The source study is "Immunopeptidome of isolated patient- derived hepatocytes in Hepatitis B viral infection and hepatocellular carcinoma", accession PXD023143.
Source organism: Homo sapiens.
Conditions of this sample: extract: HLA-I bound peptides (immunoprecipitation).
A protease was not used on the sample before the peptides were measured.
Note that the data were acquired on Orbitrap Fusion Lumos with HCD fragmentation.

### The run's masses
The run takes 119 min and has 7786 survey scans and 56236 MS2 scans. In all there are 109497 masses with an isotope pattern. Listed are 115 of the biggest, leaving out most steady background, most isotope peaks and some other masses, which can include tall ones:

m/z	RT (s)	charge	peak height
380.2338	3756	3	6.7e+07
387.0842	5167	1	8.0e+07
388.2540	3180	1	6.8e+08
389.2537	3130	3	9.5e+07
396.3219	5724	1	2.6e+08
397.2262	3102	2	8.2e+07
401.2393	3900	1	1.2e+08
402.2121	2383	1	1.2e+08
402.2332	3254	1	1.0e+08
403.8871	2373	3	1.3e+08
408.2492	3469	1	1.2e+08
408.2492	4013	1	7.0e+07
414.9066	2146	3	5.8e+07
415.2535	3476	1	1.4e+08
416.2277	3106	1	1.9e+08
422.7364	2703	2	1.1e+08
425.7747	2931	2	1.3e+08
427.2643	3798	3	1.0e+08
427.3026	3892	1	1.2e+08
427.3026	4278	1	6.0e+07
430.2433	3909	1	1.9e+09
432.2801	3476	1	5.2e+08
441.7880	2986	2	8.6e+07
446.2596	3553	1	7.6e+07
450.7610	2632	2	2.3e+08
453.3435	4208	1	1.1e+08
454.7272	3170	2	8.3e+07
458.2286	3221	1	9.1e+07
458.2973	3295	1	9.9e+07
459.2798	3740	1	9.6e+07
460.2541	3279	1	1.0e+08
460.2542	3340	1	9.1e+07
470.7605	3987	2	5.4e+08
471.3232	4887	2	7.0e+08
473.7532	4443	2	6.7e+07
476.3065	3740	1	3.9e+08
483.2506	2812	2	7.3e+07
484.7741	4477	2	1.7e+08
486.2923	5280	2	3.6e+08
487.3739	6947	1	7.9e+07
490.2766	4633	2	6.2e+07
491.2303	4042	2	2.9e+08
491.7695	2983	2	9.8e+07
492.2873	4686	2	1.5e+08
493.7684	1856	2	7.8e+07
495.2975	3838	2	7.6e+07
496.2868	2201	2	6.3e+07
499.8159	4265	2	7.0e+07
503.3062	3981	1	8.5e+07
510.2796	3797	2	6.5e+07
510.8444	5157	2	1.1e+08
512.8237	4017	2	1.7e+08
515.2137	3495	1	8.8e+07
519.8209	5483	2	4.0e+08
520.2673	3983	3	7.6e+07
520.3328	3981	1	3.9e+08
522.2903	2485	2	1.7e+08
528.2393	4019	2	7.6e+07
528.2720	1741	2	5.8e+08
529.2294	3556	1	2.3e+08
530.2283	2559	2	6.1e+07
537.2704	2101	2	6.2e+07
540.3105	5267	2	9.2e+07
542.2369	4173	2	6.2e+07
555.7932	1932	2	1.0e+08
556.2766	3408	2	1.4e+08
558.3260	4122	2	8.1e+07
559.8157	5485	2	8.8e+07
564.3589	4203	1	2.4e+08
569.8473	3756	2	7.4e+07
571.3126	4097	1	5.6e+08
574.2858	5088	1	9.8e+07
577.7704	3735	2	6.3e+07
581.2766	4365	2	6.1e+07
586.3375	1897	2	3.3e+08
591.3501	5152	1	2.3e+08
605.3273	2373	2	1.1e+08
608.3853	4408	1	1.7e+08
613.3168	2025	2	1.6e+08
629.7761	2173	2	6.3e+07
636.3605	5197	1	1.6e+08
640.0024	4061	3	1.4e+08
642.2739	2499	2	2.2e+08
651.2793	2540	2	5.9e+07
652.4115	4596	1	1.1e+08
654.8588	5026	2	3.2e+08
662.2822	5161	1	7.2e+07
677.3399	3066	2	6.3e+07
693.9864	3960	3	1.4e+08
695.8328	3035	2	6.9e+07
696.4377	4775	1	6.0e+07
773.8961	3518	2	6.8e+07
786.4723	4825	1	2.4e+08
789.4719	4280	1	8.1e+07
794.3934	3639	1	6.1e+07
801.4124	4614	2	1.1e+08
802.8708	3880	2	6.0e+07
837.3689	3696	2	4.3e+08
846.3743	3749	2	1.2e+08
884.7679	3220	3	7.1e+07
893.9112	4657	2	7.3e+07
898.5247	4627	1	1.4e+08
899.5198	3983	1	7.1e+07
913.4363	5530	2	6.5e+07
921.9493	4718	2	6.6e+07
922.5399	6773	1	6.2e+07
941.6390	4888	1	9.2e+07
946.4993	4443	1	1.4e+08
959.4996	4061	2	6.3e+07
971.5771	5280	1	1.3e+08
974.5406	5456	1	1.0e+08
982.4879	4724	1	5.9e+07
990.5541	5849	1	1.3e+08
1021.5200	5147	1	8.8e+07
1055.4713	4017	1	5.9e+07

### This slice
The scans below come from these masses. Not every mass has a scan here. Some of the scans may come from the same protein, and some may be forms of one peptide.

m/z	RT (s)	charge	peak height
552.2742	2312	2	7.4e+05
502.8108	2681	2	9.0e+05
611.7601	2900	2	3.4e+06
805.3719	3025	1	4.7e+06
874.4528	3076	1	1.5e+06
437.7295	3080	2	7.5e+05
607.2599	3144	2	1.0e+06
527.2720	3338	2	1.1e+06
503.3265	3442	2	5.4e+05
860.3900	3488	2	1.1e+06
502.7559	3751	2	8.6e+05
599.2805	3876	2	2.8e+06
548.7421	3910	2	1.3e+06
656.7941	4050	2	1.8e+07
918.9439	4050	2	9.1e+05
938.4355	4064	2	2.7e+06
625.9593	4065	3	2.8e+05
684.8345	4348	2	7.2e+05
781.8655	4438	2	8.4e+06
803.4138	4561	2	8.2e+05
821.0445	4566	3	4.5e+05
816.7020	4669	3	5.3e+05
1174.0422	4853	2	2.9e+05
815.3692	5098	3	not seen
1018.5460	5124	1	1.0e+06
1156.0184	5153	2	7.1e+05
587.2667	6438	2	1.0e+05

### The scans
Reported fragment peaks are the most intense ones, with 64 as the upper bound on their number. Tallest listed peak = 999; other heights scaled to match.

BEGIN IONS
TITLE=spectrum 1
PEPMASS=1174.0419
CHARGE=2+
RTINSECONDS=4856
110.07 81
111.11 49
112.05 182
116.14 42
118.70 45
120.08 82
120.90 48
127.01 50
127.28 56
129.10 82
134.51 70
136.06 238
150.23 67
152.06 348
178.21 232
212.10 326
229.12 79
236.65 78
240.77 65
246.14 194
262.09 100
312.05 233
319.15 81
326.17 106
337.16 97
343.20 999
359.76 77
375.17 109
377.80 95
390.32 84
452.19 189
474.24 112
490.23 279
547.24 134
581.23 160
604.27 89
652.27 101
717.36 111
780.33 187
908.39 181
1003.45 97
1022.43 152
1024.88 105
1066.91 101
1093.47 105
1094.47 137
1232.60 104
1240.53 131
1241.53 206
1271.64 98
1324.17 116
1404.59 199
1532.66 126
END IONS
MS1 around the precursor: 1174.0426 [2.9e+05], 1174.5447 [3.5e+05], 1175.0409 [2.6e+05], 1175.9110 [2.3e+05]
Peak labels: 246.14 (y2) | 343.20 (y3) | 490.23 (y4) | 604.27 (y5) | 717.36 (y6) | 337.16 (b3) | 452.19 (b4) | 581.23 (b5) | 652.27 (b6) | 780.33 (b7) | 908.39 (b8) | 1022.43 (b9) | 1093.47 (b10) | 547.24 (b10++) | 1240.53 (b11) | 229.12 (y2-NH3) | 326.17 (y3-NH3) | 319.15 (b3-H2O) | 212.10 (int. PN) | 262.09 (int. NM[Oxidation]) | 375.17 (int. LNM[Oxidation]) | 474.24 (int. VLNM[Oxidation]) | 110.07 (immonium H) | 120.08 (immonium F) | 1094.47 (b10 M+1)
Best candidate: AQHDEAQQNAFYQVLNM[Oxidation]PNL
Conf.: almost certain

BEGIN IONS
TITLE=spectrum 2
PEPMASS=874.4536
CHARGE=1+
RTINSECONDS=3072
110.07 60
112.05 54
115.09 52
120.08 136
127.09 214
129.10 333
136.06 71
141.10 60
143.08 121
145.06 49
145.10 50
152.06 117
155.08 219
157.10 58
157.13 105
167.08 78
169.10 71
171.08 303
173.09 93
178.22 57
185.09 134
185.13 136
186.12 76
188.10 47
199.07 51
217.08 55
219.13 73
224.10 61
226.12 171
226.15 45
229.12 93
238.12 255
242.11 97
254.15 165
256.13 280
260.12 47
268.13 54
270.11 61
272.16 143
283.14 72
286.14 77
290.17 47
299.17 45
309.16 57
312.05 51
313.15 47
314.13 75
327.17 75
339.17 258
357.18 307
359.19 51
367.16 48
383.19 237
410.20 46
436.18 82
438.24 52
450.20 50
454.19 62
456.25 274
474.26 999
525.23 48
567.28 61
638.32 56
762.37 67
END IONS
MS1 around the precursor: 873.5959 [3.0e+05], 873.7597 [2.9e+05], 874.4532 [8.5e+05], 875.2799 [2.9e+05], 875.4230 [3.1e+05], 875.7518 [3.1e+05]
Peak labels: 219.13 (y2) | 290.17 (y3) | 474.26 (y5) | 185.13 (b2) | 272.16 (b3) | 359.19 (y4-H2O) | 456.25 (y5-H2O) | 383.19 (b4-H2O) | 567.28 (b6-H2O) | 638.32 (b7-H2O) | 157.13 (a2) | 238.12 (int. PSA-H2O) | 242.11 (int. SAT-H2O) | 256.13 (int. PSA) | 260.12 (int. SAT) | 314.13 (int. SEP) | 357.18 (int. PSAT)
Best candidate: ALSEPSATV
Conf.: almost certain

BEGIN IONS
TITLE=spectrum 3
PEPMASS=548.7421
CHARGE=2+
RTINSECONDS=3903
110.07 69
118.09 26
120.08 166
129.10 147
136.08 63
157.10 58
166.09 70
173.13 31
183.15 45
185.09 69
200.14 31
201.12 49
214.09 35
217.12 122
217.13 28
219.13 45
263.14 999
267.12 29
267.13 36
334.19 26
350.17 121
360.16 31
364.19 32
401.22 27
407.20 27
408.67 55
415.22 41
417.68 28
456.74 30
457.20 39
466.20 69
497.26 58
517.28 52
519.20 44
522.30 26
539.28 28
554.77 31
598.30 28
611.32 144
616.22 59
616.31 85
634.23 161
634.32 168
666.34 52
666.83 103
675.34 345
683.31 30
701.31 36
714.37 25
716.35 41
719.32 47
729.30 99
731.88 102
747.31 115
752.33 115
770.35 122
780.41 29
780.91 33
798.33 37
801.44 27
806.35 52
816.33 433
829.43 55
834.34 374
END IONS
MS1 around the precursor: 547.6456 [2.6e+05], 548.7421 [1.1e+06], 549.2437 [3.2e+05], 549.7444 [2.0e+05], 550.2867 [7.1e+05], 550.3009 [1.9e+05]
Peak labels: 166.09 (y1) | 263.14 (y2) | 350.17 (y3) | 634.23 (b5) | 747.31 (b6) | 834.34 (b7) | 417.68 (b7++) | 466.20 (b8++) | 616.22 (b5-H2O) | 683.31 (b6-CH4SO) | 729.30 (b6-H2O) | 770.35 (b7-CH4SO) | 816.33 (b7-H2O) | 408.67 (b7-H2O++) | 457.20 (b8-H2O++) | 267.12 (a2) | 719.32 (a6) | 806.35 (a7) | 157.10 (int. SP-CO) | 173.13 (int. SI-CO) | 185.09 (int. SP) | 201.12 (int. SI) | 110.07 (immonium H) | 120.08 (immonium F)
Best candidate: FM[Oxidation]DHSISPF
Conf.: almost certain

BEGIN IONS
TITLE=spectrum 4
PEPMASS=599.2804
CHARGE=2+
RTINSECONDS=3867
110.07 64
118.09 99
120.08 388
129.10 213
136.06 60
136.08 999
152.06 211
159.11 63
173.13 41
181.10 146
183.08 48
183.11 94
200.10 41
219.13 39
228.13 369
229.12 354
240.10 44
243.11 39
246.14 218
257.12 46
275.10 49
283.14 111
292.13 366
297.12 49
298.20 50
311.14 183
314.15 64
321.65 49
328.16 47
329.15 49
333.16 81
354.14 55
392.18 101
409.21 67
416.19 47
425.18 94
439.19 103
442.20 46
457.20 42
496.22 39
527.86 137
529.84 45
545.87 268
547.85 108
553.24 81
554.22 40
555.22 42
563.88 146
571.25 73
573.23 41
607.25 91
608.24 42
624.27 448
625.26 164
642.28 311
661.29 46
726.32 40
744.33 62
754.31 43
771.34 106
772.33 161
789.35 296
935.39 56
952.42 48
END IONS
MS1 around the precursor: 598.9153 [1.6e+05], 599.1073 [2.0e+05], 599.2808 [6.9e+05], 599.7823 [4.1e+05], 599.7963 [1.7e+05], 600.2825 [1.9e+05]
Peak labels: 118.09 (y1) | 246.14 (y2) | 409.21 (y3) | 329.15 (b3) | 457.20 (b4) | 571.25 (b5) | 642.28 (b6) | 789.35 (b7) | 952.42 (b8) | 228.13 (y2-H2O) | 229.12 (y2-NH3) | 392.18 (y3-NH3) | 183.08 (b2-H2O) | 311.14 (b3-H2O) | 439.19 (b4-H2O) | 553.24 (b5-H2O) | 554.22 (b5-NH3) | 624.27 (b6-H2O) | 625.26 (b6-NH3) | 771.34 (b7-H2O) | 772.33 (b7-NH3) | 935.39 (b8-NH3) | 200.10 (int. AQ) | 243.11 (int. QN) | 257.12 (int. QQ) | 292.13 (int. YQ) | 314.15 (int. QNA) | 328.16 (int. AQQ) | 333.16 (int. NAF) | 442.20 (int. AQQN) | 120.08 (immonium F) | 136.08 (immonium Y)
Best candidate: EAQQNAFYQV
Conf.: almost certain

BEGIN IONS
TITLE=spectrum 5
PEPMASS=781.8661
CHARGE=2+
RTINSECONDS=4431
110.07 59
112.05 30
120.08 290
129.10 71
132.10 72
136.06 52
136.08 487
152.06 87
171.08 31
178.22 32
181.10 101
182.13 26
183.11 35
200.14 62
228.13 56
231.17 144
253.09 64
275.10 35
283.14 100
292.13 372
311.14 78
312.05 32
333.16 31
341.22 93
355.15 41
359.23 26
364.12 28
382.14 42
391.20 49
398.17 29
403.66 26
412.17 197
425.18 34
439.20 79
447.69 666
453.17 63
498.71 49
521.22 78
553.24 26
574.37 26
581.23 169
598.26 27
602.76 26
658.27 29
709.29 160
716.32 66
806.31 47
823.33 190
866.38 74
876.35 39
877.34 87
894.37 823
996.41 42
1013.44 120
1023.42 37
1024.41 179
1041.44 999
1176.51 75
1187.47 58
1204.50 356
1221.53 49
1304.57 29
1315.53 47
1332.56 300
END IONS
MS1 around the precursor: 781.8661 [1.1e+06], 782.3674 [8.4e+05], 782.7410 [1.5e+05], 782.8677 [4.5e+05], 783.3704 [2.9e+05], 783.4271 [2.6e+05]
Peak labels: 132.10 (y1) | 231.17 (y2) | 359.23 (y3) | 253.09 (b2) | 382.14 (b3) | 453.17 (b4) | 581.23 (b5) | 709.29 (b6) | 355.15 (b6++) | 823.33 (b7) | 412.17 (b7++) | 894.37 (b8) | 447.69 (b8++) | 1041.44 (b9) | 521.22 (b9++) | 1204.50 (b10) | 602.76 (b10++) | 1332.56 (b11) | 716.32 (b12++) | 341.22 (y3-H2O) | 364.12 (b3-H2O) | 806.31 (b7-NH3) | 403.66 (b7-NH3++) | 876.35 (b8-H2O) | 877.34 (b8-NH3) | 1023.42 (b9-H2O) | 1024.41 (b9-NH3) | 1187.47 (b10-NH3) | 1315.53 (b11-NH3) | 658.27 (b11-NH3++) | 425.18 (a4) | 553.24 (a5) | 866.38 (a8) | 1013.44 (a9) | 1176.51 (a10) | 1304.57 (a11) | 200.14 (int. QV-CO) | 228.13 (int. QV) | 283.14 (int. FY-CO) | 292.13 (int. YQ) | 311.14 (int. FY) | 333.16 (int. NAF) | 391.20 (int. YQV) | 439.20 (int. FYQ) | 110.07 (immonium H) | 120.08 (immonium F) | 136.08 (immonium Y)
Best candidate: HDEAQQNAFYQVL
Conf.: almost certain

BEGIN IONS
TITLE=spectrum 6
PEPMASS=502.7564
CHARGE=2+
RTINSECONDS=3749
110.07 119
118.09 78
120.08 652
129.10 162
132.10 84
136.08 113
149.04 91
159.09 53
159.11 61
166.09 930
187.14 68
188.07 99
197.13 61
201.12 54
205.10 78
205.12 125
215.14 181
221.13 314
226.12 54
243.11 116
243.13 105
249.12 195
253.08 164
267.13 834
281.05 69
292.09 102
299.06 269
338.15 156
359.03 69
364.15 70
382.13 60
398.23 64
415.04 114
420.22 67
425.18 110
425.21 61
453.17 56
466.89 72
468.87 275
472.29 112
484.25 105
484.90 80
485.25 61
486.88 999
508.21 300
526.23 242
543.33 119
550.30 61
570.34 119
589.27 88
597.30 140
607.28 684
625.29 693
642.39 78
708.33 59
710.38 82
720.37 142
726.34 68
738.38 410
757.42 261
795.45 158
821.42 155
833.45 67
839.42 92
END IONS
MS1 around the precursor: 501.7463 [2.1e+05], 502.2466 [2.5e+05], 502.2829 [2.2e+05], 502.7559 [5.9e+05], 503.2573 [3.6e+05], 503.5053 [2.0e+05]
Peak labels: 166.09 (y1) | 267.13 (y2) | 338.15 (b3) | 425.18 (b4) | 526.23 (b5) | 625.29 (b6) | 738.38 (b7) | 839.42 (b8) | 420.22 (b8++) | 249.12 (y2-H2O) | 508.21 (b5-H2O) | 607.28 (b6-H2O) | 720.37 (b7-H2O) | 821.42 (b8-H2O) | 597.30 (a6) | 710.38 (a7) | 187.14 (int. IT-CO) | 197.13 (int. IT-H2O) | 201.12 (int. TV) | 215.14 (int. IT) | 425.21 (int. HSTV) | 110.07 (immonium H) | 120.08 (immonium F)
Best candidate: AEHSTVITF
Conf.: almost certain
Further peaks fit a co-eluting peptide: TFDVAPSRL (2+, m/z 503.27): 132.10 (y1) | 364.15 (b3) | 472.29 (y4) | 543.33 (y5) | 642.39 (y6) | 757.42 (y7)

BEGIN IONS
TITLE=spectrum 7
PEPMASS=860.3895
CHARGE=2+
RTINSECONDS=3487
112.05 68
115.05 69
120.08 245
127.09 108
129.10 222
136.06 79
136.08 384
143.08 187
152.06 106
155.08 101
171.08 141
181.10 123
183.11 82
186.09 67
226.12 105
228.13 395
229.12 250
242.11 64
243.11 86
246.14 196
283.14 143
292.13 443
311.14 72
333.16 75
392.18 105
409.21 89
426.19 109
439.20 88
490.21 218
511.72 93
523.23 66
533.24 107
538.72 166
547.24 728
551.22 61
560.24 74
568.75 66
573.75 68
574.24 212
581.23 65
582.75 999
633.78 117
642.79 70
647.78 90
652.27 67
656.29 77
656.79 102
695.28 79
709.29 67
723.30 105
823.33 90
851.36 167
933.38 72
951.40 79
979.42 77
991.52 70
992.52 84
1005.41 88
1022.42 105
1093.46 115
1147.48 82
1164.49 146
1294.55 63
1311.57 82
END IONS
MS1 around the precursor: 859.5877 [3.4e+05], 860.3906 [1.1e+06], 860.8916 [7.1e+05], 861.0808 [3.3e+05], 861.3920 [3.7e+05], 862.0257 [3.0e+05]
Compared with scan 4, the neutral mass is about 522.22 Da heavier. Recurring here: scan 4's y2 and y3. Shifted by that mass: scan 4's b3 to 851.36 (b8 here), b4 to 979.42 (b9 here), b5 to 1093.46 (b10 here), b6 to 1164.49 (b11 here), b7 to 1311.57 (b12 here).
Peak labels: 246.14 (y2) | 409.21 (y3) | 143.08 (b2) | 523.23 (b5) | 652.27 (b6) | 723.30 (b7) | 851.36 (b8) | 426.19 (b8++) | 979.42 (b9) | 490.21 (b9++) | 1093.46 (b10) | 547.24 (b10++) | 1164.49 (b11) | 582.75 (b11++) | 1311.57 (b12) | 656.29 (b12++) | 228.13 (y2-H2O) | 229.12 (y2-NH3) | 392.18 (y3-NH3) | 538.72 (b10-NH3++) | 1147.48 (b11-NH3) | 573.75 (b11-H2O++) | 574.24 (b11-NH3++) | 1294.55 (b12-NH3) | 647.78 (b12-NH3++) | 186.09 (int. NA) | 243.11 (int. QN) | 283.14 (int. FY-CO) | 292.13 (int. YQ) | 311.14 (int. FY) | 333.16 (int. NAF) | 439.20 (int. FYQ) | 120.08 (immonium F) | 136.08 (immonium Y) | 656.79 (b12++ M+1)
Best candidate: AAQHDEAQQNAFYQV
Conf.: almost certain

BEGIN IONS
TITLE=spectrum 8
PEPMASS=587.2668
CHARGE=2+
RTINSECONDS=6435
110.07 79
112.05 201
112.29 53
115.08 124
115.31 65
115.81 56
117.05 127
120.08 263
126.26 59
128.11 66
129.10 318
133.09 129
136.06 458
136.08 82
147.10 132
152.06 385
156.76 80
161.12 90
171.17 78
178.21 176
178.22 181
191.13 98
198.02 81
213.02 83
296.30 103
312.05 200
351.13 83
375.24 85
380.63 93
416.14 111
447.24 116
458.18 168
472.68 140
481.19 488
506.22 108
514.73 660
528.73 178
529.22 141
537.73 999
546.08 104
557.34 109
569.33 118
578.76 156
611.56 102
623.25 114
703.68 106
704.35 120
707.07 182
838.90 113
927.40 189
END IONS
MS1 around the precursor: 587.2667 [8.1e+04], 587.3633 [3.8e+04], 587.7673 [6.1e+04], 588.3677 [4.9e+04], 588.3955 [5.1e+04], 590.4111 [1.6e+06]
Peak labels: none made
Best candidate: none found

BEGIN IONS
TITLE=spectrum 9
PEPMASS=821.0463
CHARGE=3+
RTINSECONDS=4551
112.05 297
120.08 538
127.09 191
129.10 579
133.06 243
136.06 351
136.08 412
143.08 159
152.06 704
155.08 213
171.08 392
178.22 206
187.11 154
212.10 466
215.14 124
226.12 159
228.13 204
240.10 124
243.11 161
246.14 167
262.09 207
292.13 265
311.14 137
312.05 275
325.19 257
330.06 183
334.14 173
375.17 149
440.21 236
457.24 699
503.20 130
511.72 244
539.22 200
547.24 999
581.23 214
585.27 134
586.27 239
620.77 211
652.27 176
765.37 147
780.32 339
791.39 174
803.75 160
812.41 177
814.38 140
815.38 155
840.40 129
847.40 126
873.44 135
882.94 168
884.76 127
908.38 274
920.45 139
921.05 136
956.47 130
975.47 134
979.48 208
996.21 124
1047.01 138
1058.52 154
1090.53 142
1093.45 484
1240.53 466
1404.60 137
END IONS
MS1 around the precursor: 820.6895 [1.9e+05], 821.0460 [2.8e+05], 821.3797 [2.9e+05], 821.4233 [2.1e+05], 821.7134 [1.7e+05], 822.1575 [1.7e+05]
Compared with scan 1, the neutral mass is about 114.05 Da heavier. Shared peaks include scan 1's b5, b6, b7, b8, b10, b10++ and b11. Moved by the same mass: that scan's y3 to 457.24 (y4 here).
Peak labels: 133.06 (y1) | 246.14 (y2) | 457.24 (y4) | 1058.52 (y9) | 581.23 (b5) | 652.27 (b6) | 780.32 (b7) | 908.38 (b8) | 511.72 (b9++) | 1093.45 (b10) | 547.24 (b10++) | 1240.53 (b11) | 620.77 (b11++) | 228.13 (y2-H2O) | 440.21 (y4-NH3) | 814.38 (y7-NH3) | 503.20 (b9-NH3++) | 815.38 (prec-NH3+++) | 212.10 (int. PN) | 243.11 (int. QN) | 262.09 (int. NM[Oxidation]) | 292.13 (int. YQ) | 311.14 (int. FY) | 325.19 (int. PNL) | 375.17 (int. LNM[Oxidation]) | 120.08 (immonium F) | 136.08 (immonium Y)
Best candidate: AQHDEAQQNAFYQVLNM[Oxidation]PNLN
Conf.: almost certain

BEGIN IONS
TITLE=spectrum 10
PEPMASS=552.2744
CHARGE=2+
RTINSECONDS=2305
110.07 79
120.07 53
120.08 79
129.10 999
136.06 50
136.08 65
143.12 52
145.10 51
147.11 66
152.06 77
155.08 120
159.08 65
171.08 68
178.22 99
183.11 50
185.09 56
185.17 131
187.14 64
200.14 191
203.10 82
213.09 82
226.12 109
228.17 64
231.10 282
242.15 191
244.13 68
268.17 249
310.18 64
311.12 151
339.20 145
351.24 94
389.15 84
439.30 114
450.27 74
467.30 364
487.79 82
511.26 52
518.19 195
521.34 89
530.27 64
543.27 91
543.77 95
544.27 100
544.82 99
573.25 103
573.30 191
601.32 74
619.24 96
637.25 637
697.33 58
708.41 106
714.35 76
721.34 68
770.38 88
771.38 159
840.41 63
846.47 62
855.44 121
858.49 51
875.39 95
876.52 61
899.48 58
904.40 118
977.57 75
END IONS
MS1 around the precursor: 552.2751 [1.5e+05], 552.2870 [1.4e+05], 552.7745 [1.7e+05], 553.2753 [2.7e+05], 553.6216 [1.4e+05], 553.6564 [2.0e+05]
Peak labels: 120.07 (y1) | 637.25 (y6) | 904.40 (y9) | 200.14 (b2) | 467.30 (b5) | 708.41 (b8) | 855.44 (b9) | 231.10 (y2-H2O) | 573.25 (y6-CH4SO) | 619.24 (y6-H2O) | 840.41 (y9-CH4SO) | 183.11 (b2-NH3) | 450.27 (b5-NH3) | 439.30 (a5) | 543.27 (prec-H2O++) | 226.12 (int. APG) | 268.17 (int. PGI) | 339.20 (int. APGI) | 389.15 (int. PSGM[Oxidation]) | 518.19 (int. PSGM[Oxidation]E) | 543.77 (prec-H2O++ M+1) | 544.27 (prec-H2O++ M+2)
Best candidate: KAPGIPSGM[Oxidation]ET
Conf.: almost certain

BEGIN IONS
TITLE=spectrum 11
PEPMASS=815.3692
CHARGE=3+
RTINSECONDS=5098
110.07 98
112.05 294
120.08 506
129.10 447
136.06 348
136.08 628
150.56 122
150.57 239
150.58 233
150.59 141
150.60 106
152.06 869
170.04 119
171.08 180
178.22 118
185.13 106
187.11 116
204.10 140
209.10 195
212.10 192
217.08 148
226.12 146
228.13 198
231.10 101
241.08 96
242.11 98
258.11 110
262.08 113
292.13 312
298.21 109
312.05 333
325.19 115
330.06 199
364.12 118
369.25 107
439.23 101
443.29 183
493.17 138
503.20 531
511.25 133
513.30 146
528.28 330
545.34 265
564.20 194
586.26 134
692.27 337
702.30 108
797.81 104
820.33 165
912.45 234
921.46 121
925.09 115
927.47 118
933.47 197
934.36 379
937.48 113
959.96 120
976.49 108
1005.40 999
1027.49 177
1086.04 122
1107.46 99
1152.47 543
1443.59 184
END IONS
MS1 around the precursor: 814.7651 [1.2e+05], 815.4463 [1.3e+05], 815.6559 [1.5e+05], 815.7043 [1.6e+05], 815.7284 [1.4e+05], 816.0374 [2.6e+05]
Peak labels: 204.10 (y2) | 528.28 (y5) | 364.12 (b3) | 493.17 (b4) | 564.20 (b5) | 692.27 (b6) | 820.33 (b7) | 934.36 (b8) | 1005.40 (b9) | 503.20 (b9++) | 1152.47 (b10) | 1443.59 (b12) | 511.25 (y5-NH3) | 325.19 (int. PNL) | 439.23 (int. PNLN) | 110.07 (immonium H) | 120.08 (immonium F) | 136.08 (immonium Y)
Best candidate: [Gln->pyro-Glu]-QHDEAQQNAFYQVLNM[Oxidation]PNLNA
Conf.: almost certain

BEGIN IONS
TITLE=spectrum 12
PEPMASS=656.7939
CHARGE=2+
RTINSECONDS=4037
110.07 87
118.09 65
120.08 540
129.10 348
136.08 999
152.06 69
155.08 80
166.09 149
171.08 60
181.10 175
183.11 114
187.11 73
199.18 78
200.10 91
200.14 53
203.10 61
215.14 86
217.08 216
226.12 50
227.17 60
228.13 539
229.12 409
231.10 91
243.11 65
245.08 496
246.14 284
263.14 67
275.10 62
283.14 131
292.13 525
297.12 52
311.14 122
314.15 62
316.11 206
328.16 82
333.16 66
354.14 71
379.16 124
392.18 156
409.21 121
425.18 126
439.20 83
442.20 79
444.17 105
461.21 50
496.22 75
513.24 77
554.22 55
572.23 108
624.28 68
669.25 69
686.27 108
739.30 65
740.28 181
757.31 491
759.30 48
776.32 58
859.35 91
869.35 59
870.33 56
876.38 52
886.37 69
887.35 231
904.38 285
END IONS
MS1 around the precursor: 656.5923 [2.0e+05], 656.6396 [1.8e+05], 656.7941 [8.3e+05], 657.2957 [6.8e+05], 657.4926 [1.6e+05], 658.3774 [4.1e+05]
Compared with scan 4, this peptide measures about 115.03 Da heavier. The peaks in common include scan 4's y1, y2 and y3. Moved by the same mass: that scan's b3 to 444.17 (b4 here), b4 to 572.23 (b5 here), b5 to 686.27 (b6 here), b6 to 757.31 (b7 here), b7 to 904.38 (b8 here).
Peak labels: 118.09 (y1) | 246.14 (y2) | 409.21 (y3) | 245.08 (b2) | 316.11 (b3) | 444.17 (b4) | 572.23 (b5) | 686.27 (b6) | 757.31 (b7) | 904.38 (b8) | 228.13 (y2-H2O) | 229.12 (y2-NH3) | 392.18 (y3-NH3) | 554.22 (b5-H2O) | 669.25 (b6-NH3) | 739.30 (b7-H2O) | 740.28 (b7-NH3) | 886.37 (b8-H2O) | 887.35 (b8-NH3) | 217.08 (a2) | 876.38 (a8) | 200.10 (int. AQ) | 243.11 (int. QN) | 283.14 (int. FY-CO) | 292.13 (int. YQ) | 311.14 (int. FY) | 314.15 (int. QNA) | 328.16 (int. AQQ) | 333.16 (int. NAF) | 439.20 (int. FYQ) | 442.20 (int. AQQN) | 461.21 (int. QNAF) | 496.22 (int. NAFY) | 120.08 (immonium F) | 136.08 (immonium Y)
Best candidate: DEAQQNAFYQV
Conf.: almost certain

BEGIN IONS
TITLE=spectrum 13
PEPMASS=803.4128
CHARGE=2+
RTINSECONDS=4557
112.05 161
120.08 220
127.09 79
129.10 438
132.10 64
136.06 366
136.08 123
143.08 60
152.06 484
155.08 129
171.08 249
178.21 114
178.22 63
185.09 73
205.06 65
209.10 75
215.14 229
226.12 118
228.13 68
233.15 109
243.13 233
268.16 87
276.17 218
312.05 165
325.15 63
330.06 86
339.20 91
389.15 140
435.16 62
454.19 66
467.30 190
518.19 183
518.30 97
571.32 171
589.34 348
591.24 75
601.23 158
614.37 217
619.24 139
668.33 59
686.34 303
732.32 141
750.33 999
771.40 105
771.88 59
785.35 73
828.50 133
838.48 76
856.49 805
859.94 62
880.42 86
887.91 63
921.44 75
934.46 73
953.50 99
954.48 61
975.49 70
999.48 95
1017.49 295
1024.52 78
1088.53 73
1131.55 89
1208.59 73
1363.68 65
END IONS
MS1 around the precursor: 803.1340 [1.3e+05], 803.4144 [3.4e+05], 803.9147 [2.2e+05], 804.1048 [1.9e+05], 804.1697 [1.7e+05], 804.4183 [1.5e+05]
Peak labels: 132.10 (y1) | 233.15 (y2) | 750.33 (y7) | 1017.49 (y10) | 1088.53 (y11) | 1363.68 (y13) | 243.13 (b2) | 518.30 (b4) | 589.34 (b5) | 856.49 (b8) | 686.34 (y7-CH4SO) | 732.32 (y7-H2O) | 999.48 (y10-H2O) | 571.32 (b5-H2O) | 838.48 (b8-H2O) | 215.14 (a2) | 828.50 (a8) | 226.12 (int. APG) | 268.16 (int. PGI) | 339.20 (int. APGI) | 389.15 (int. PSGM[Oxidation]) | 435.16 (int. GM[Oxidation]ET) | 518.19 (int. PSGM[Oxidation]E) | 619.24 (int. PSGM[Oxidation]ET) | 120.08 (immonium F)
Best candidate: LEFKAPGIPSGM[Oxidation]ETL
Conf.: highly likely

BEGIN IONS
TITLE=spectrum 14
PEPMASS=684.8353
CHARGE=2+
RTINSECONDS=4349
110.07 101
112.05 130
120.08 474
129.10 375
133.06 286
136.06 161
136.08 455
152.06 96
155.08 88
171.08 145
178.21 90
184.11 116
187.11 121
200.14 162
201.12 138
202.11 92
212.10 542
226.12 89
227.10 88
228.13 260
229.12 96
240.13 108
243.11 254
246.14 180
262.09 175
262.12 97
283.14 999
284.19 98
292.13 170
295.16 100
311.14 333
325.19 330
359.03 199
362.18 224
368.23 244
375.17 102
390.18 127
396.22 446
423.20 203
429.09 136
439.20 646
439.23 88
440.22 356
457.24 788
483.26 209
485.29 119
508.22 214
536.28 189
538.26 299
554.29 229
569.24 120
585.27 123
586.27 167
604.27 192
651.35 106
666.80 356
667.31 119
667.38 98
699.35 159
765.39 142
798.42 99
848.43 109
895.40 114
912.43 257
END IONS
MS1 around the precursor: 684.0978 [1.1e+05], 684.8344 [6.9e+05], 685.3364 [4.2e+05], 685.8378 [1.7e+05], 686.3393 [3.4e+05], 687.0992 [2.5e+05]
Against scan 9, the neutral mass is about 1092.46 Da lighter. Shared peaks include scan 9's y1, y2 and y4.
Peak labels: 133.06 (y1) | 246.14 (y2) | 457.24 (y4) | 604.27 (y5) | 311.14 (b2) | 439.20 (b3) | 538.26 (b4) | 651.35 (b5) | 765.39 (b6) | 912.43 (b7) | 228.13 (y2-H2O) | 229.12 (y2-NH3) | 439.23 (y4-H2O) | 440.22 (y4-NH3) | 848.43 (b7-CH4SO) | 895.40 (b7-NH3) | 283.14 (a2) | 184.11 (int. PN-CO) | 212.10 (int. PN) | 262.09 (int. NM[Oxidation]) | 292.13 (int. YQ) | 325.19 (int. PNL) | 375.17 (int. LNM[Oxidation]) | 120.08 (immonium F) | 136.08 (immonium Y)
Best candidate: FYQVLNM[Oxidation]PNLN
Conf.: almost certain

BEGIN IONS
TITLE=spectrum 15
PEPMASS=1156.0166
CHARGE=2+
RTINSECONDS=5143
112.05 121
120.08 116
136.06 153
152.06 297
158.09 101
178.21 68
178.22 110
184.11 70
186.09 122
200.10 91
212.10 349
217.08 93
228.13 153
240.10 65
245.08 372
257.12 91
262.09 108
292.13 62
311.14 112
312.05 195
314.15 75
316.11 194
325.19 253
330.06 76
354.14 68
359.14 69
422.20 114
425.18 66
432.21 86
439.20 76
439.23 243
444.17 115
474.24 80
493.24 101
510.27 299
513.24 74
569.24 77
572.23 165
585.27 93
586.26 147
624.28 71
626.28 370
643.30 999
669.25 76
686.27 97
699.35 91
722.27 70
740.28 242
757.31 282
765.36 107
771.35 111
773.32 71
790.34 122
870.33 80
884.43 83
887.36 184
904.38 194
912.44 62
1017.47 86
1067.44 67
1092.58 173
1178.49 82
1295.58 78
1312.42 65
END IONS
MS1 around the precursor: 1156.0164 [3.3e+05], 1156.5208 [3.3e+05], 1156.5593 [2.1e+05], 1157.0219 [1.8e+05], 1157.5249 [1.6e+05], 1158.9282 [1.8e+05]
Relative to scan 12, this peptide measures about 998.45 Da heavier. Shared peaks include that scan's b2, b3, b4, b5, b6, b7 and b8.
Peak labels: 432.21 (y4) | 643.30 (y6) | 790.34 (y7) | 1017.47 (y9) | 245.08 (b2) | 316.11 (b3) | 444.17 (b4) | 572.23 (b5) | 686.27 (b6) | 757.31 (b7) | 904.38 (b8) | 1067.44 (b9) | 626.28 (y6-NH3) | 773.32 (y7-NH3) | 669.25 (b6-NH3) | 740.28 (b7-NH3) | 887.36 (b8-NH3) | 217.08 (a2) | 158.09 (int. NA-CO) | 184.11 (int. PN-CO) | 186.09 (int. NA) | 200.10 (int. AQ) | 212.10 (int. PN) | 228.13 (int. QV) | 257.12 (int. QQ) | 262.09 (int. NM[Oxidation]) | 292.13 (int. YQ) | 314.15 (int. QNA) | 325.19 (int. PNL) | 359.14 (int. NM[Oxidation]P) | 439.20 (int. FYQ) | 439.23 (int. PNLN) | 474.24 (int. VLNM[Oxidation]) | 510.27 (int. PNLNA) | 120.08 (immonium F)
Best candidate: DEAQQNAFYQVLNM[Oxidation]PNLNAD
Conf.: almost certain

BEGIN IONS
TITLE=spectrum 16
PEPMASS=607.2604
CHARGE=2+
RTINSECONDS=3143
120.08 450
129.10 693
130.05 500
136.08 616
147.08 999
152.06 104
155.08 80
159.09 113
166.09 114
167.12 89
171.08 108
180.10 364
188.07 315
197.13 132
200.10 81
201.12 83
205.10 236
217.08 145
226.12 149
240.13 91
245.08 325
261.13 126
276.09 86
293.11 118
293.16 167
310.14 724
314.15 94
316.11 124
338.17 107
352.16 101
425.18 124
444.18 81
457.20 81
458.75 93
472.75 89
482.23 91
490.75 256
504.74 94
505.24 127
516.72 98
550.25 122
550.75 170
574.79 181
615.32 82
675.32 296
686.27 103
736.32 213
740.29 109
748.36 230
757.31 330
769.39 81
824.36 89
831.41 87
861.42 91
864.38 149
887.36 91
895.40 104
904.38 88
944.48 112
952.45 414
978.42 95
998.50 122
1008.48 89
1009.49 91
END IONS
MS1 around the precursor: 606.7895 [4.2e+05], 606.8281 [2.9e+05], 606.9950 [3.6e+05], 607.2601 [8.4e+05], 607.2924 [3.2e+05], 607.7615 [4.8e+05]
Against scan 12, this peptide measures about 99.07 Da lighter. Recurring here: scan 12's b2, b3, b4, b6, b7 and b8. Moved by the same mass: scan 12's y2 to 147.08 (y1 here), y3 to 310.14 (y2 here).
Peak labels: 147.08 (y1) | 310.14 (y2) | 457.20 (y3) | 245.08 (b2) | 316.11 (b3) | 444.18 (b4) | 686.27 (b6) | 757.31 (b7) | 904.38 (b8) | 130.05 (y1-NH3) | 293.11 (y2-NH3) | 740.29 (b7-NH3) | 887.36 (b8-NH3) | 217.08 (a2) | 200.10 (int. AQ) | 314.15 (int. QNA) | 120.08 (immonium F) | 136.08 (immonium Y)
Best candidate: DEAQQNAFYQ
Conf.: almost certain
Further peaks fit a co-eluting peptide: IM[Oxidation]KDKDNFW (2+, m/z 606.79): 205.10 (y1) | 261.13 (b2) | 352.16 (y2) | 824.36 (y6) | 861.42 (b7) | 952.45 (y7) | 1008.48 (b8)

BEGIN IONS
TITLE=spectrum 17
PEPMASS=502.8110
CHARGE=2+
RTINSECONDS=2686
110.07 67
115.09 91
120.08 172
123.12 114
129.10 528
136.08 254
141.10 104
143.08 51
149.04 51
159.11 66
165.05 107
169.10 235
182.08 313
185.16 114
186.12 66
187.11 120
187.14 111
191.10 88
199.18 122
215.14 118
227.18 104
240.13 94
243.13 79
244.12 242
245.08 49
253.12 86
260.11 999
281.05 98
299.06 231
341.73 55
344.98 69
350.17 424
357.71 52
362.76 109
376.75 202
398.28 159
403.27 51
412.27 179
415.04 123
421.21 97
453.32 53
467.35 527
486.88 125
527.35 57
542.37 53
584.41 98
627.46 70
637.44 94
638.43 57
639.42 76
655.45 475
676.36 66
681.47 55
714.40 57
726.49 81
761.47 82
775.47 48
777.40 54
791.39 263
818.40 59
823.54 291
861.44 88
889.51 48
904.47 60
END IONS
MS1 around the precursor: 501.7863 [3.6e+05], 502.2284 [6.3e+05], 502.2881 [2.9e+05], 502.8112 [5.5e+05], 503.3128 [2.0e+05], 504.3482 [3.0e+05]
Peak labels: 182.08 (y1) | 253.12 (y2) | 350.17 (y3) | 421.21 (y4) | 775.47 (y7) | 584.41 (b5) | 655.45 (b6) | 376.75 (b7++) | 823.54 (b8) | 412.27 (b8++) | 453.32 (b4-H2O) | 637.44 (b6-H2O) | 638.43 (b6-NH3) | 403.27 (b8-H2O++) | 627.46 (a6) | 240.13 (int. APA) | 136.08 (immonium Y)
Best candidate: KTKILAPAY
Conf.: almost certain

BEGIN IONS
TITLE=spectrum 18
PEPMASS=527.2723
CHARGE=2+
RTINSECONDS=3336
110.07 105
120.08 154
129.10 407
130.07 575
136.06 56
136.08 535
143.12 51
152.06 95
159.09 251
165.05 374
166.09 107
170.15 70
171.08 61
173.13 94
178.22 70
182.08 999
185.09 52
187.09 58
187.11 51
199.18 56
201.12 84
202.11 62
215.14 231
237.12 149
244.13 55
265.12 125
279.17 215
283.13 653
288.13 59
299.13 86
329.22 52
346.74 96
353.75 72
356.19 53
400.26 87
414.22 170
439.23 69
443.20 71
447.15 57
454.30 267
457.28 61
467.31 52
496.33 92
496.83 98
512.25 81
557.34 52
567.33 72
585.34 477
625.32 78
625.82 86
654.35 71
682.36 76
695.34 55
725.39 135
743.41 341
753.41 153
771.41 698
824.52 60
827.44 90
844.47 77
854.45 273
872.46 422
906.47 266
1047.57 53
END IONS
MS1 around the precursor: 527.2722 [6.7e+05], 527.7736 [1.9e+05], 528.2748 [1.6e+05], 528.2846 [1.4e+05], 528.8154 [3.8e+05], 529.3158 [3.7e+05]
Peak labels: 182.08 (y1) | 283.13 (y2) | 329.22 (b3) | 400.26 (b4) | 457.28 (b5) | 585.34 (b7) | 771.41 (b8) | 872.46 (b9) | 265.12 (y2-H2O) | 567.33 (b7-H2O) | 753.41 (b8-H2O) | 854.45 (b9-H2O) | 557.34 (a7) | 844.47 (a9) | 173.13 (int. TV-CO) | 201.12 (int. TV) | 288.13 (int. WT) | 136.08 (immonium Y) | 159.09 (immonium W)
Best candidate: KTVAGGAWTY
Conf.: almost certain

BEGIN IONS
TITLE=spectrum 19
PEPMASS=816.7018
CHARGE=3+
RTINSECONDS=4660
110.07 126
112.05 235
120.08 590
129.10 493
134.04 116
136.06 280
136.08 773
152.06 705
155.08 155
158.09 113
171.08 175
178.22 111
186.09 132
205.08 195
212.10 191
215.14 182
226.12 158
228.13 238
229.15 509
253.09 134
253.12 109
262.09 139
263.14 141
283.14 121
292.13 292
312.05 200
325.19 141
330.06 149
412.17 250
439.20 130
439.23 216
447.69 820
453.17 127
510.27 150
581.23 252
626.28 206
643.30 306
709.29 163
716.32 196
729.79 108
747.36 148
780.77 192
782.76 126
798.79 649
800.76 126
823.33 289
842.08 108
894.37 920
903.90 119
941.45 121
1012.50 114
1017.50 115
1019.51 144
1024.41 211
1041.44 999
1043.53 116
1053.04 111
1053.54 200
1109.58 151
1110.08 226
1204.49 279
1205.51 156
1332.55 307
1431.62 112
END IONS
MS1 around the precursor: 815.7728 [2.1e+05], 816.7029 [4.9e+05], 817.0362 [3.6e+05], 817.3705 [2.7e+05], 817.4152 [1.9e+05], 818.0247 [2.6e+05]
Against scan 15, this peptide measures about 137.06 Da heavier. Recurring here: scan 15's y6. Shifted by that mass: scan 15's b3 to 453.17 (b4 here), b4 to 581.23 (b5 here), b5 to 709.29 (b6 here), b6 to 823.33 (b7 here), b7 to 894.37 (b8 here).
Peak labels: 134.04 (y1) | 205.08 (y2) | 643.30 (y6) | 253.09 (b2) | 453.17 (b4) | 581.23 (b5) | 709.29 (b6) | 823.33 (b7) | 412.17 (b7++) | 894.37 (b8) | 447.69 (b8++) | 1041.44 (b9) | 1204.49 (b10) | 1332.55 (b11) | 1431.62 (b12) | 716.32 (b12++) | 626.28 (y6-NH3) | 1024.41 (b9-NH3) | 158.09 (int. NA-CO) | 186.09 (int. NA) | 212.10 (int. PN) | 228.13 (int. QV) | 262.09 (int. NM[Oxidation]) | 292.13 (int. YQ) | 325.19 (int. PNL) | 439.20 (int. FYQ) | 439.23 (int. PNLN) | 510.27 (int. PNLNA) | 110.07 (immonium H) | 120.08 (immonium F) | 136.08 (immonium Y)
Best candidate: HDEAQQNAFYQVLNM[Oxidation]PNLNAD
Conf.: almost certain

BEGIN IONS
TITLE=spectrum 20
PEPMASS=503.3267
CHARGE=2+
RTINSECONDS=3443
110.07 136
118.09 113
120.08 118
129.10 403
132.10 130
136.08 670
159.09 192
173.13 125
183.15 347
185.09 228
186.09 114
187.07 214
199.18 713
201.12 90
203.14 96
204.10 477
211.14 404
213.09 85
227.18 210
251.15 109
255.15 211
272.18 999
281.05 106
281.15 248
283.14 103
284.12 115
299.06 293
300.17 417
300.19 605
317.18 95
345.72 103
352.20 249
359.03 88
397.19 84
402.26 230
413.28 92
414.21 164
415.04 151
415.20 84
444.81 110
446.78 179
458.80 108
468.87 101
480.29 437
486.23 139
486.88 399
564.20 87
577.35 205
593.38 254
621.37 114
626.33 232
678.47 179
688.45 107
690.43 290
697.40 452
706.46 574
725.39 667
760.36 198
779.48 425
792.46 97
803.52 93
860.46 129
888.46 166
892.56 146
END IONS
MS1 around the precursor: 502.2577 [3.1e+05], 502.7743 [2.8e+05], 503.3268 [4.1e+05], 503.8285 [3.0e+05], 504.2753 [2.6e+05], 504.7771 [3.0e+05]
Peak labels: 203.14 (y2) | 300.19 (y3) | 413.28 (y4) | 779.48 (y7) | 892.56 (y8) | 446.78 (y8++) | 227.18 (b2) | 593.38 (b5) | 706.46 (b6) | 803.52 (b7) | 402.26 (b7++) | 458.80 (b8++) | 688.45 (b6-H2O) | 199.18 (a2) | 678.47 (a6) | 352.20 (int. THL) | 480.29 (int. LKTH) | 110.07 (immonium H)
Best candidate: LLKTHLPLA
Conf.: almost certain

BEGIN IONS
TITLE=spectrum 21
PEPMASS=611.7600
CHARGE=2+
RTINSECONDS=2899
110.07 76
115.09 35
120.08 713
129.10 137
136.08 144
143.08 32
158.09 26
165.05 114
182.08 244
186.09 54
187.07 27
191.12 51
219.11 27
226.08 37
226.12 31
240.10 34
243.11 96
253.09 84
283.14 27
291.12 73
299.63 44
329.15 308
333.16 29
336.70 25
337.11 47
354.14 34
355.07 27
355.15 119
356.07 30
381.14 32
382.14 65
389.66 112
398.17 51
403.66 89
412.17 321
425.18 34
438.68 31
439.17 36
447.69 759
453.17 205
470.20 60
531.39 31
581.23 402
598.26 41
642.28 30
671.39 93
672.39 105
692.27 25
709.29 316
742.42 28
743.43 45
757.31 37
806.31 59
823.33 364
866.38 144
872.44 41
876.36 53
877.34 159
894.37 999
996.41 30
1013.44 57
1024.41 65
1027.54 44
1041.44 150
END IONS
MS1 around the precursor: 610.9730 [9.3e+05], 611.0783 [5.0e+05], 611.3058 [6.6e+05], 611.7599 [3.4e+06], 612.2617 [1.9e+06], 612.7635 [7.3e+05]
Relative to scan 5, this peptide measures about 340.21 Da lighter. Recurring here: scan 5's b5, b6, b6++, b7, b7++, b8, b8++ and b9.
Peak labels: 182.08 (y1) | 329.15 (y2) | 642.28 (y5) | 253.09 (b2) | 382.14 (b3) | 453.17 (b4) | 581.23 (b5) | 291.12 (b5++) | 709.29 (b6) | 355.15 (b6++) | 823.33 (b7) | 412.17 (b7++) | 894.37 (b8) | 447.69 (b8++) | 1041.44 (b9) | 692.27 (b6-NH3) | 806.31 (b7-NH3) | 403.66 (b7-NH3++) | 876.36 (b8-H2O) | 877.34 (b8-NH3) | 438.68 (b8-H2O++) | 439.17 (b8-NH3++) | 1024.41 (b9-NH3) | 354.14 (a3) | 425.18 (a4) | 866.38 (a8) | 1013.44 (a9) | 158.09 (int. NA-CO) | 186.09 (int. NA) | 191.12 (int. AF-CO) | 219.11 (int. AF) | 243.11 (int. QN) | 333.16 (int. NAF) | 110.07 (immonium H) | 120.08 (immonium F) | 136.08 (immonium Y)
Best candidate: HDEAQQNAFY
Conf.: almost certain

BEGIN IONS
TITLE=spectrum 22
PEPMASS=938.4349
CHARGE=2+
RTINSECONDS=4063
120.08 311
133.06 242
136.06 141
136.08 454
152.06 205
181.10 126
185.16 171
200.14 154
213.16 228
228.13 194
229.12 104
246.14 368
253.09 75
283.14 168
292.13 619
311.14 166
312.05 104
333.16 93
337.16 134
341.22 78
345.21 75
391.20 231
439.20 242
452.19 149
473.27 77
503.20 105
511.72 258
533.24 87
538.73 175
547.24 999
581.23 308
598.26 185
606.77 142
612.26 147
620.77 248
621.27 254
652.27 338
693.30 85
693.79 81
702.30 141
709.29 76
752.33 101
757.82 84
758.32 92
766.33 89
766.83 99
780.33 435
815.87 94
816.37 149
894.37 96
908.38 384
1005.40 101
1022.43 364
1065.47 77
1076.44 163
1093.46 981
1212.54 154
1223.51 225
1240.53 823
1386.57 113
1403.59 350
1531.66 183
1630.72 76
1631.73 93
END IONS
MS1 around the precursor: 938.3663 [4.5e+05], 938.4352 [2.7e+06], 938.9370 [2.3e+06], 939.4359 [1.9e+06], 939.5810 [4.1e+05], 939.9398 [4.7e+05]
Compared with scan 1, the neutral mass is about 471.21 Da lighter. Recurring here: scan 1's b5, b6, b7, b8, b9, b10, b10++ and b11. Shifted by that mass: that scan's y5 to 133.06 (y1 here), y6 to 246.14 (y2 here).
Peak labels: 133.06 (y1) | 246.14 (y2) | 345.21 (y3) | 473.27 (y4) | 337.16 (b3) | 452.19 (b4) | 581.23 (b5) | 652.27 (b6) | 780.33 (b7) | 908.38 (b8) | 1022.43 (b9) | 511.72 (b9++) | 1093.46 (b10) | 547.24 (b10++) | 1240.53 (b11) | 620.77 (b11++) | 1403.59 (b12) | 702.30 (b12++) | 1531.66 (b13) | 766.33 (b13++) | 1630.72 (b14) | 815.87 (b14++) | 228.13 (y2-H2O) | 229.12 (y2-NH3) | 1005.40 (b9-NH3) | 503.20 (b9-NH3++) | 1076.44 (b10-NH3) | 538.73 (b10-NH3++) | 1223.51 (b11-NH3) | 612.26 (b11-NH3++) | 1386.57 (b12-NH3) | 693.30 (b12-H2O++) | 693.79 (b12-NH3++) | 757.82 (b13-NH3++) | 752.33 (a7) | 1065.47 (a10) | 1212.54 (a11) | 185.16 (int. VL-CO) | 213.16 (int. VL) | 253.09 (int. HD) | 283.14 (int. FY-CO) | 292.13 (int. YQ) | 311.14 (int. FY) | 333.16 (int. NAF) | 341.22 (int. QVL) | 391.20 (int. YQV) | 439.20 (int. FYQ) | 120.08 (immonium F) | 136.08 (immonium Y) | 621.27 (b11++ M+1) | 758.32 (b13-NH3++ M+1) | 766.83 (b13++ M+1) | 816.37 (b14++ M+1) | 1631.73 (b14 M+1)
Best candidate: AQHDEAQQNAFYQVLN
Conf.: almost certain

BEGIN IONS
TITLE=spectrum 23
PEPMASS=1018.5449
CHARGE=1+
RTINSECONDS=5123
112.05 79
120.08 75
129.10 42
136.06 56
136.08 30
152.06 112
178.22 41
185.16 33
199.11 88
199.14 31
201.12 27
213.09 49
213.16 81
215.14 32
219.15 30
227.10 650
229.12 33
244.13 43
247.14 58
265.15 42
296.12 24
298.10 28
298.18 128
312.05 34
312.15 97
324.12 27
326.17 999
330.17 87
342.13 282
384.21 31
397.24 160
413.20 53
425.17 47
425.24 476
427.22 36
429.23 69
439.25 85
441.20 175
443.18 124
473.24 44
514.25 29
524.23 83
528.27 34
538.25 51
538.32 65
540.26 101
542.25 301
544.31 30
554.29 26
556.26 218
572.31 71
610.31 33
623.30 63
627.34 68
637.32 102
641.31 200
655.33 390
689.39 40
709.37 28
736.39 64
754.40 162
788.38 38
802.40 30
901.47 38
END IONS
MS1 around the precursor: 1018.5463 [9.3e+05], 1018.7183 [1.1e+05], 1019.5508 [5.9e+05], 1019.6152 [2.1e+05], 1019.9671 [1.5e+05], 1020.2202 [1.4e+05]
Peak labels: 265.15 (y2) | 689.39 (y6) | 215.14 (b2) | 330.17 (b3) | 427.22 (b4) | 556.26 (b5) | 655.33 (b6) | 754.40 (b7) | 901.47 (b8) | 247.14 (y2-H2O) | 538.25 (b5-H2O) | 637.32 (b6-H2O) | 736.39 (b7-H2O) | 528.27 (a5) | 627.34 (a6) | 120.08 (immonium F)
Best candidate: ITDPEVVFV
Conf.: almost certain

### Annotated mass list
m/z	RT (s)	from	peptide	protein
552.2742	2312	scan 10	KAPGIPSGM[Oxidation]ET	SULT1A1
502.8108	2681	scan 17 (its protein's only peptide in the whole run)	KTKILAPAY	ASAH1 (rests on one peptide)
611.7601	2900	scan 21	HDEAQQNAFY	spa of Staphylococcus aureus, a contaminant
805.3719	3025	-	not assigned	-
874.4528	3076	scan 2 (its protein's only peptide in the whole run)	ALSEPSATV	A1BG (rests on one peptide)
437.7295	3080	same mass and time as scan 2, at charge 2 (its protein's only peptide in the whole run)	ALSEPSATV	A1BG (rests on one peptide)
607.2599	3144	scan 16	DEAQQNAFYQ	spa of Staphylococcus aureus, a contaminant
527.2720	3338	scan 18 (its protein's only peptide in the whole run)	KTVAGGAWTY	RPL37A (rests on one peptide)
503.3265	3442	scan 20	LLKTHLPLA	SULT1A1 (or a close relative)
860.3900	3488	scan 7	AAQHDEAQQNAFYQV	spa of Staphylococcus aureus, a contaminant
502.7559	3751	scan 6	AEHSTVITF	VPS13C (or a close relative)
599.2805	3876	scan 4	EAQQNAFYQV	spa of Staphylococcus aureus, a contaminant
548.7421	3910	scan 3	FM[Oxidation]DHSISPF	SULT1A1 (or a close relative)
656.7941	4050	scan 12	DEAQQNAFYQV	spa of Staphylococcus aureus, a contaminant
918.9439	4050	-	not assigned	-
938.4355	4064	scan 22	AQHDEAQQNAFYQVLN	spa of Staphylococcus aureus, a contaminant
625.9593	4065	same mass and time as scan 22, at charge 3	AQHDEAQQNAFYQVLN	spa of Staphylococcus aureus, a contaminant
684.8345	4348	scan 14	FYQVLNM[Oxidation]PNLN	spa of Staphylococcus aureus, a contaminant
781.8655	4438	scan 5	HDEAQQNAFYQVL	spa of Staphylococcus aureus, a contaminant
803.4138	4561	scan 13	LEFKAPGIPSGM[Oxidation]ETL	SULT1A1
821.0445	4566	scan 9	AQHDEAQQNAFYQVLNM[Oxidation]PNLN	spa of Staphylococcus aureus, a contaminant
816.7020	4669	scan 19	HDEAQQNAFYQVLNM[Oxidation]PNLNAD	spa of Staphylococcus aureus, a contaminant
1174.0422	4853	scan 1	AQHDEAQQNAFYQVLNM[Oxidation]PNL	spa of Staphylococcus aureus, a contaminant
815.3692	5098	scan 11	[Gln->pyro-Glu]-QHDEAQQNAFYQVLNM[Oxidation]PNLNA	spa of Staphylococcus aureus, a contaminant
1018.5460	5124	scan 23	ITDPEVVFV	VPS13C
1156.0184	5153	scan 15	DEAQQNAFYQVLNM[Oxidation]PNLNAD	spa of Staphylococcus aureus, a contaminant
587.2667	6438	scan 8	not assigned	-

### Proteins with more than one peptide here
- Scans 1, 4, 5, 7, 9, 11, 12, 14, 15, 16, 19, 21 and 22: 13 peptides of Immunoglobulin G-binding protein A (spa, P38507, Staphylococcus aureus), a common contaminant. These scans cover residues 36-59 of its 508 residues.
- Scans 3, 10, 13 and 20: 4 peptides of Sulfotransferase 1A1 (SULT1A1, P50225). These scans cover residues 82-96, 104-112 and 247-255 of its 295 residues. 2 of the peptides could also come from a close relative.
- Scans 6 and 23: 2 peptides of Intermembrane lipid transfer protein VPS13C (VPS13C, Q709C8). These scans cover residues 2109-2117 and 2959-2967 of its 3753 residues. 1 of the peptides could also come from a close relative.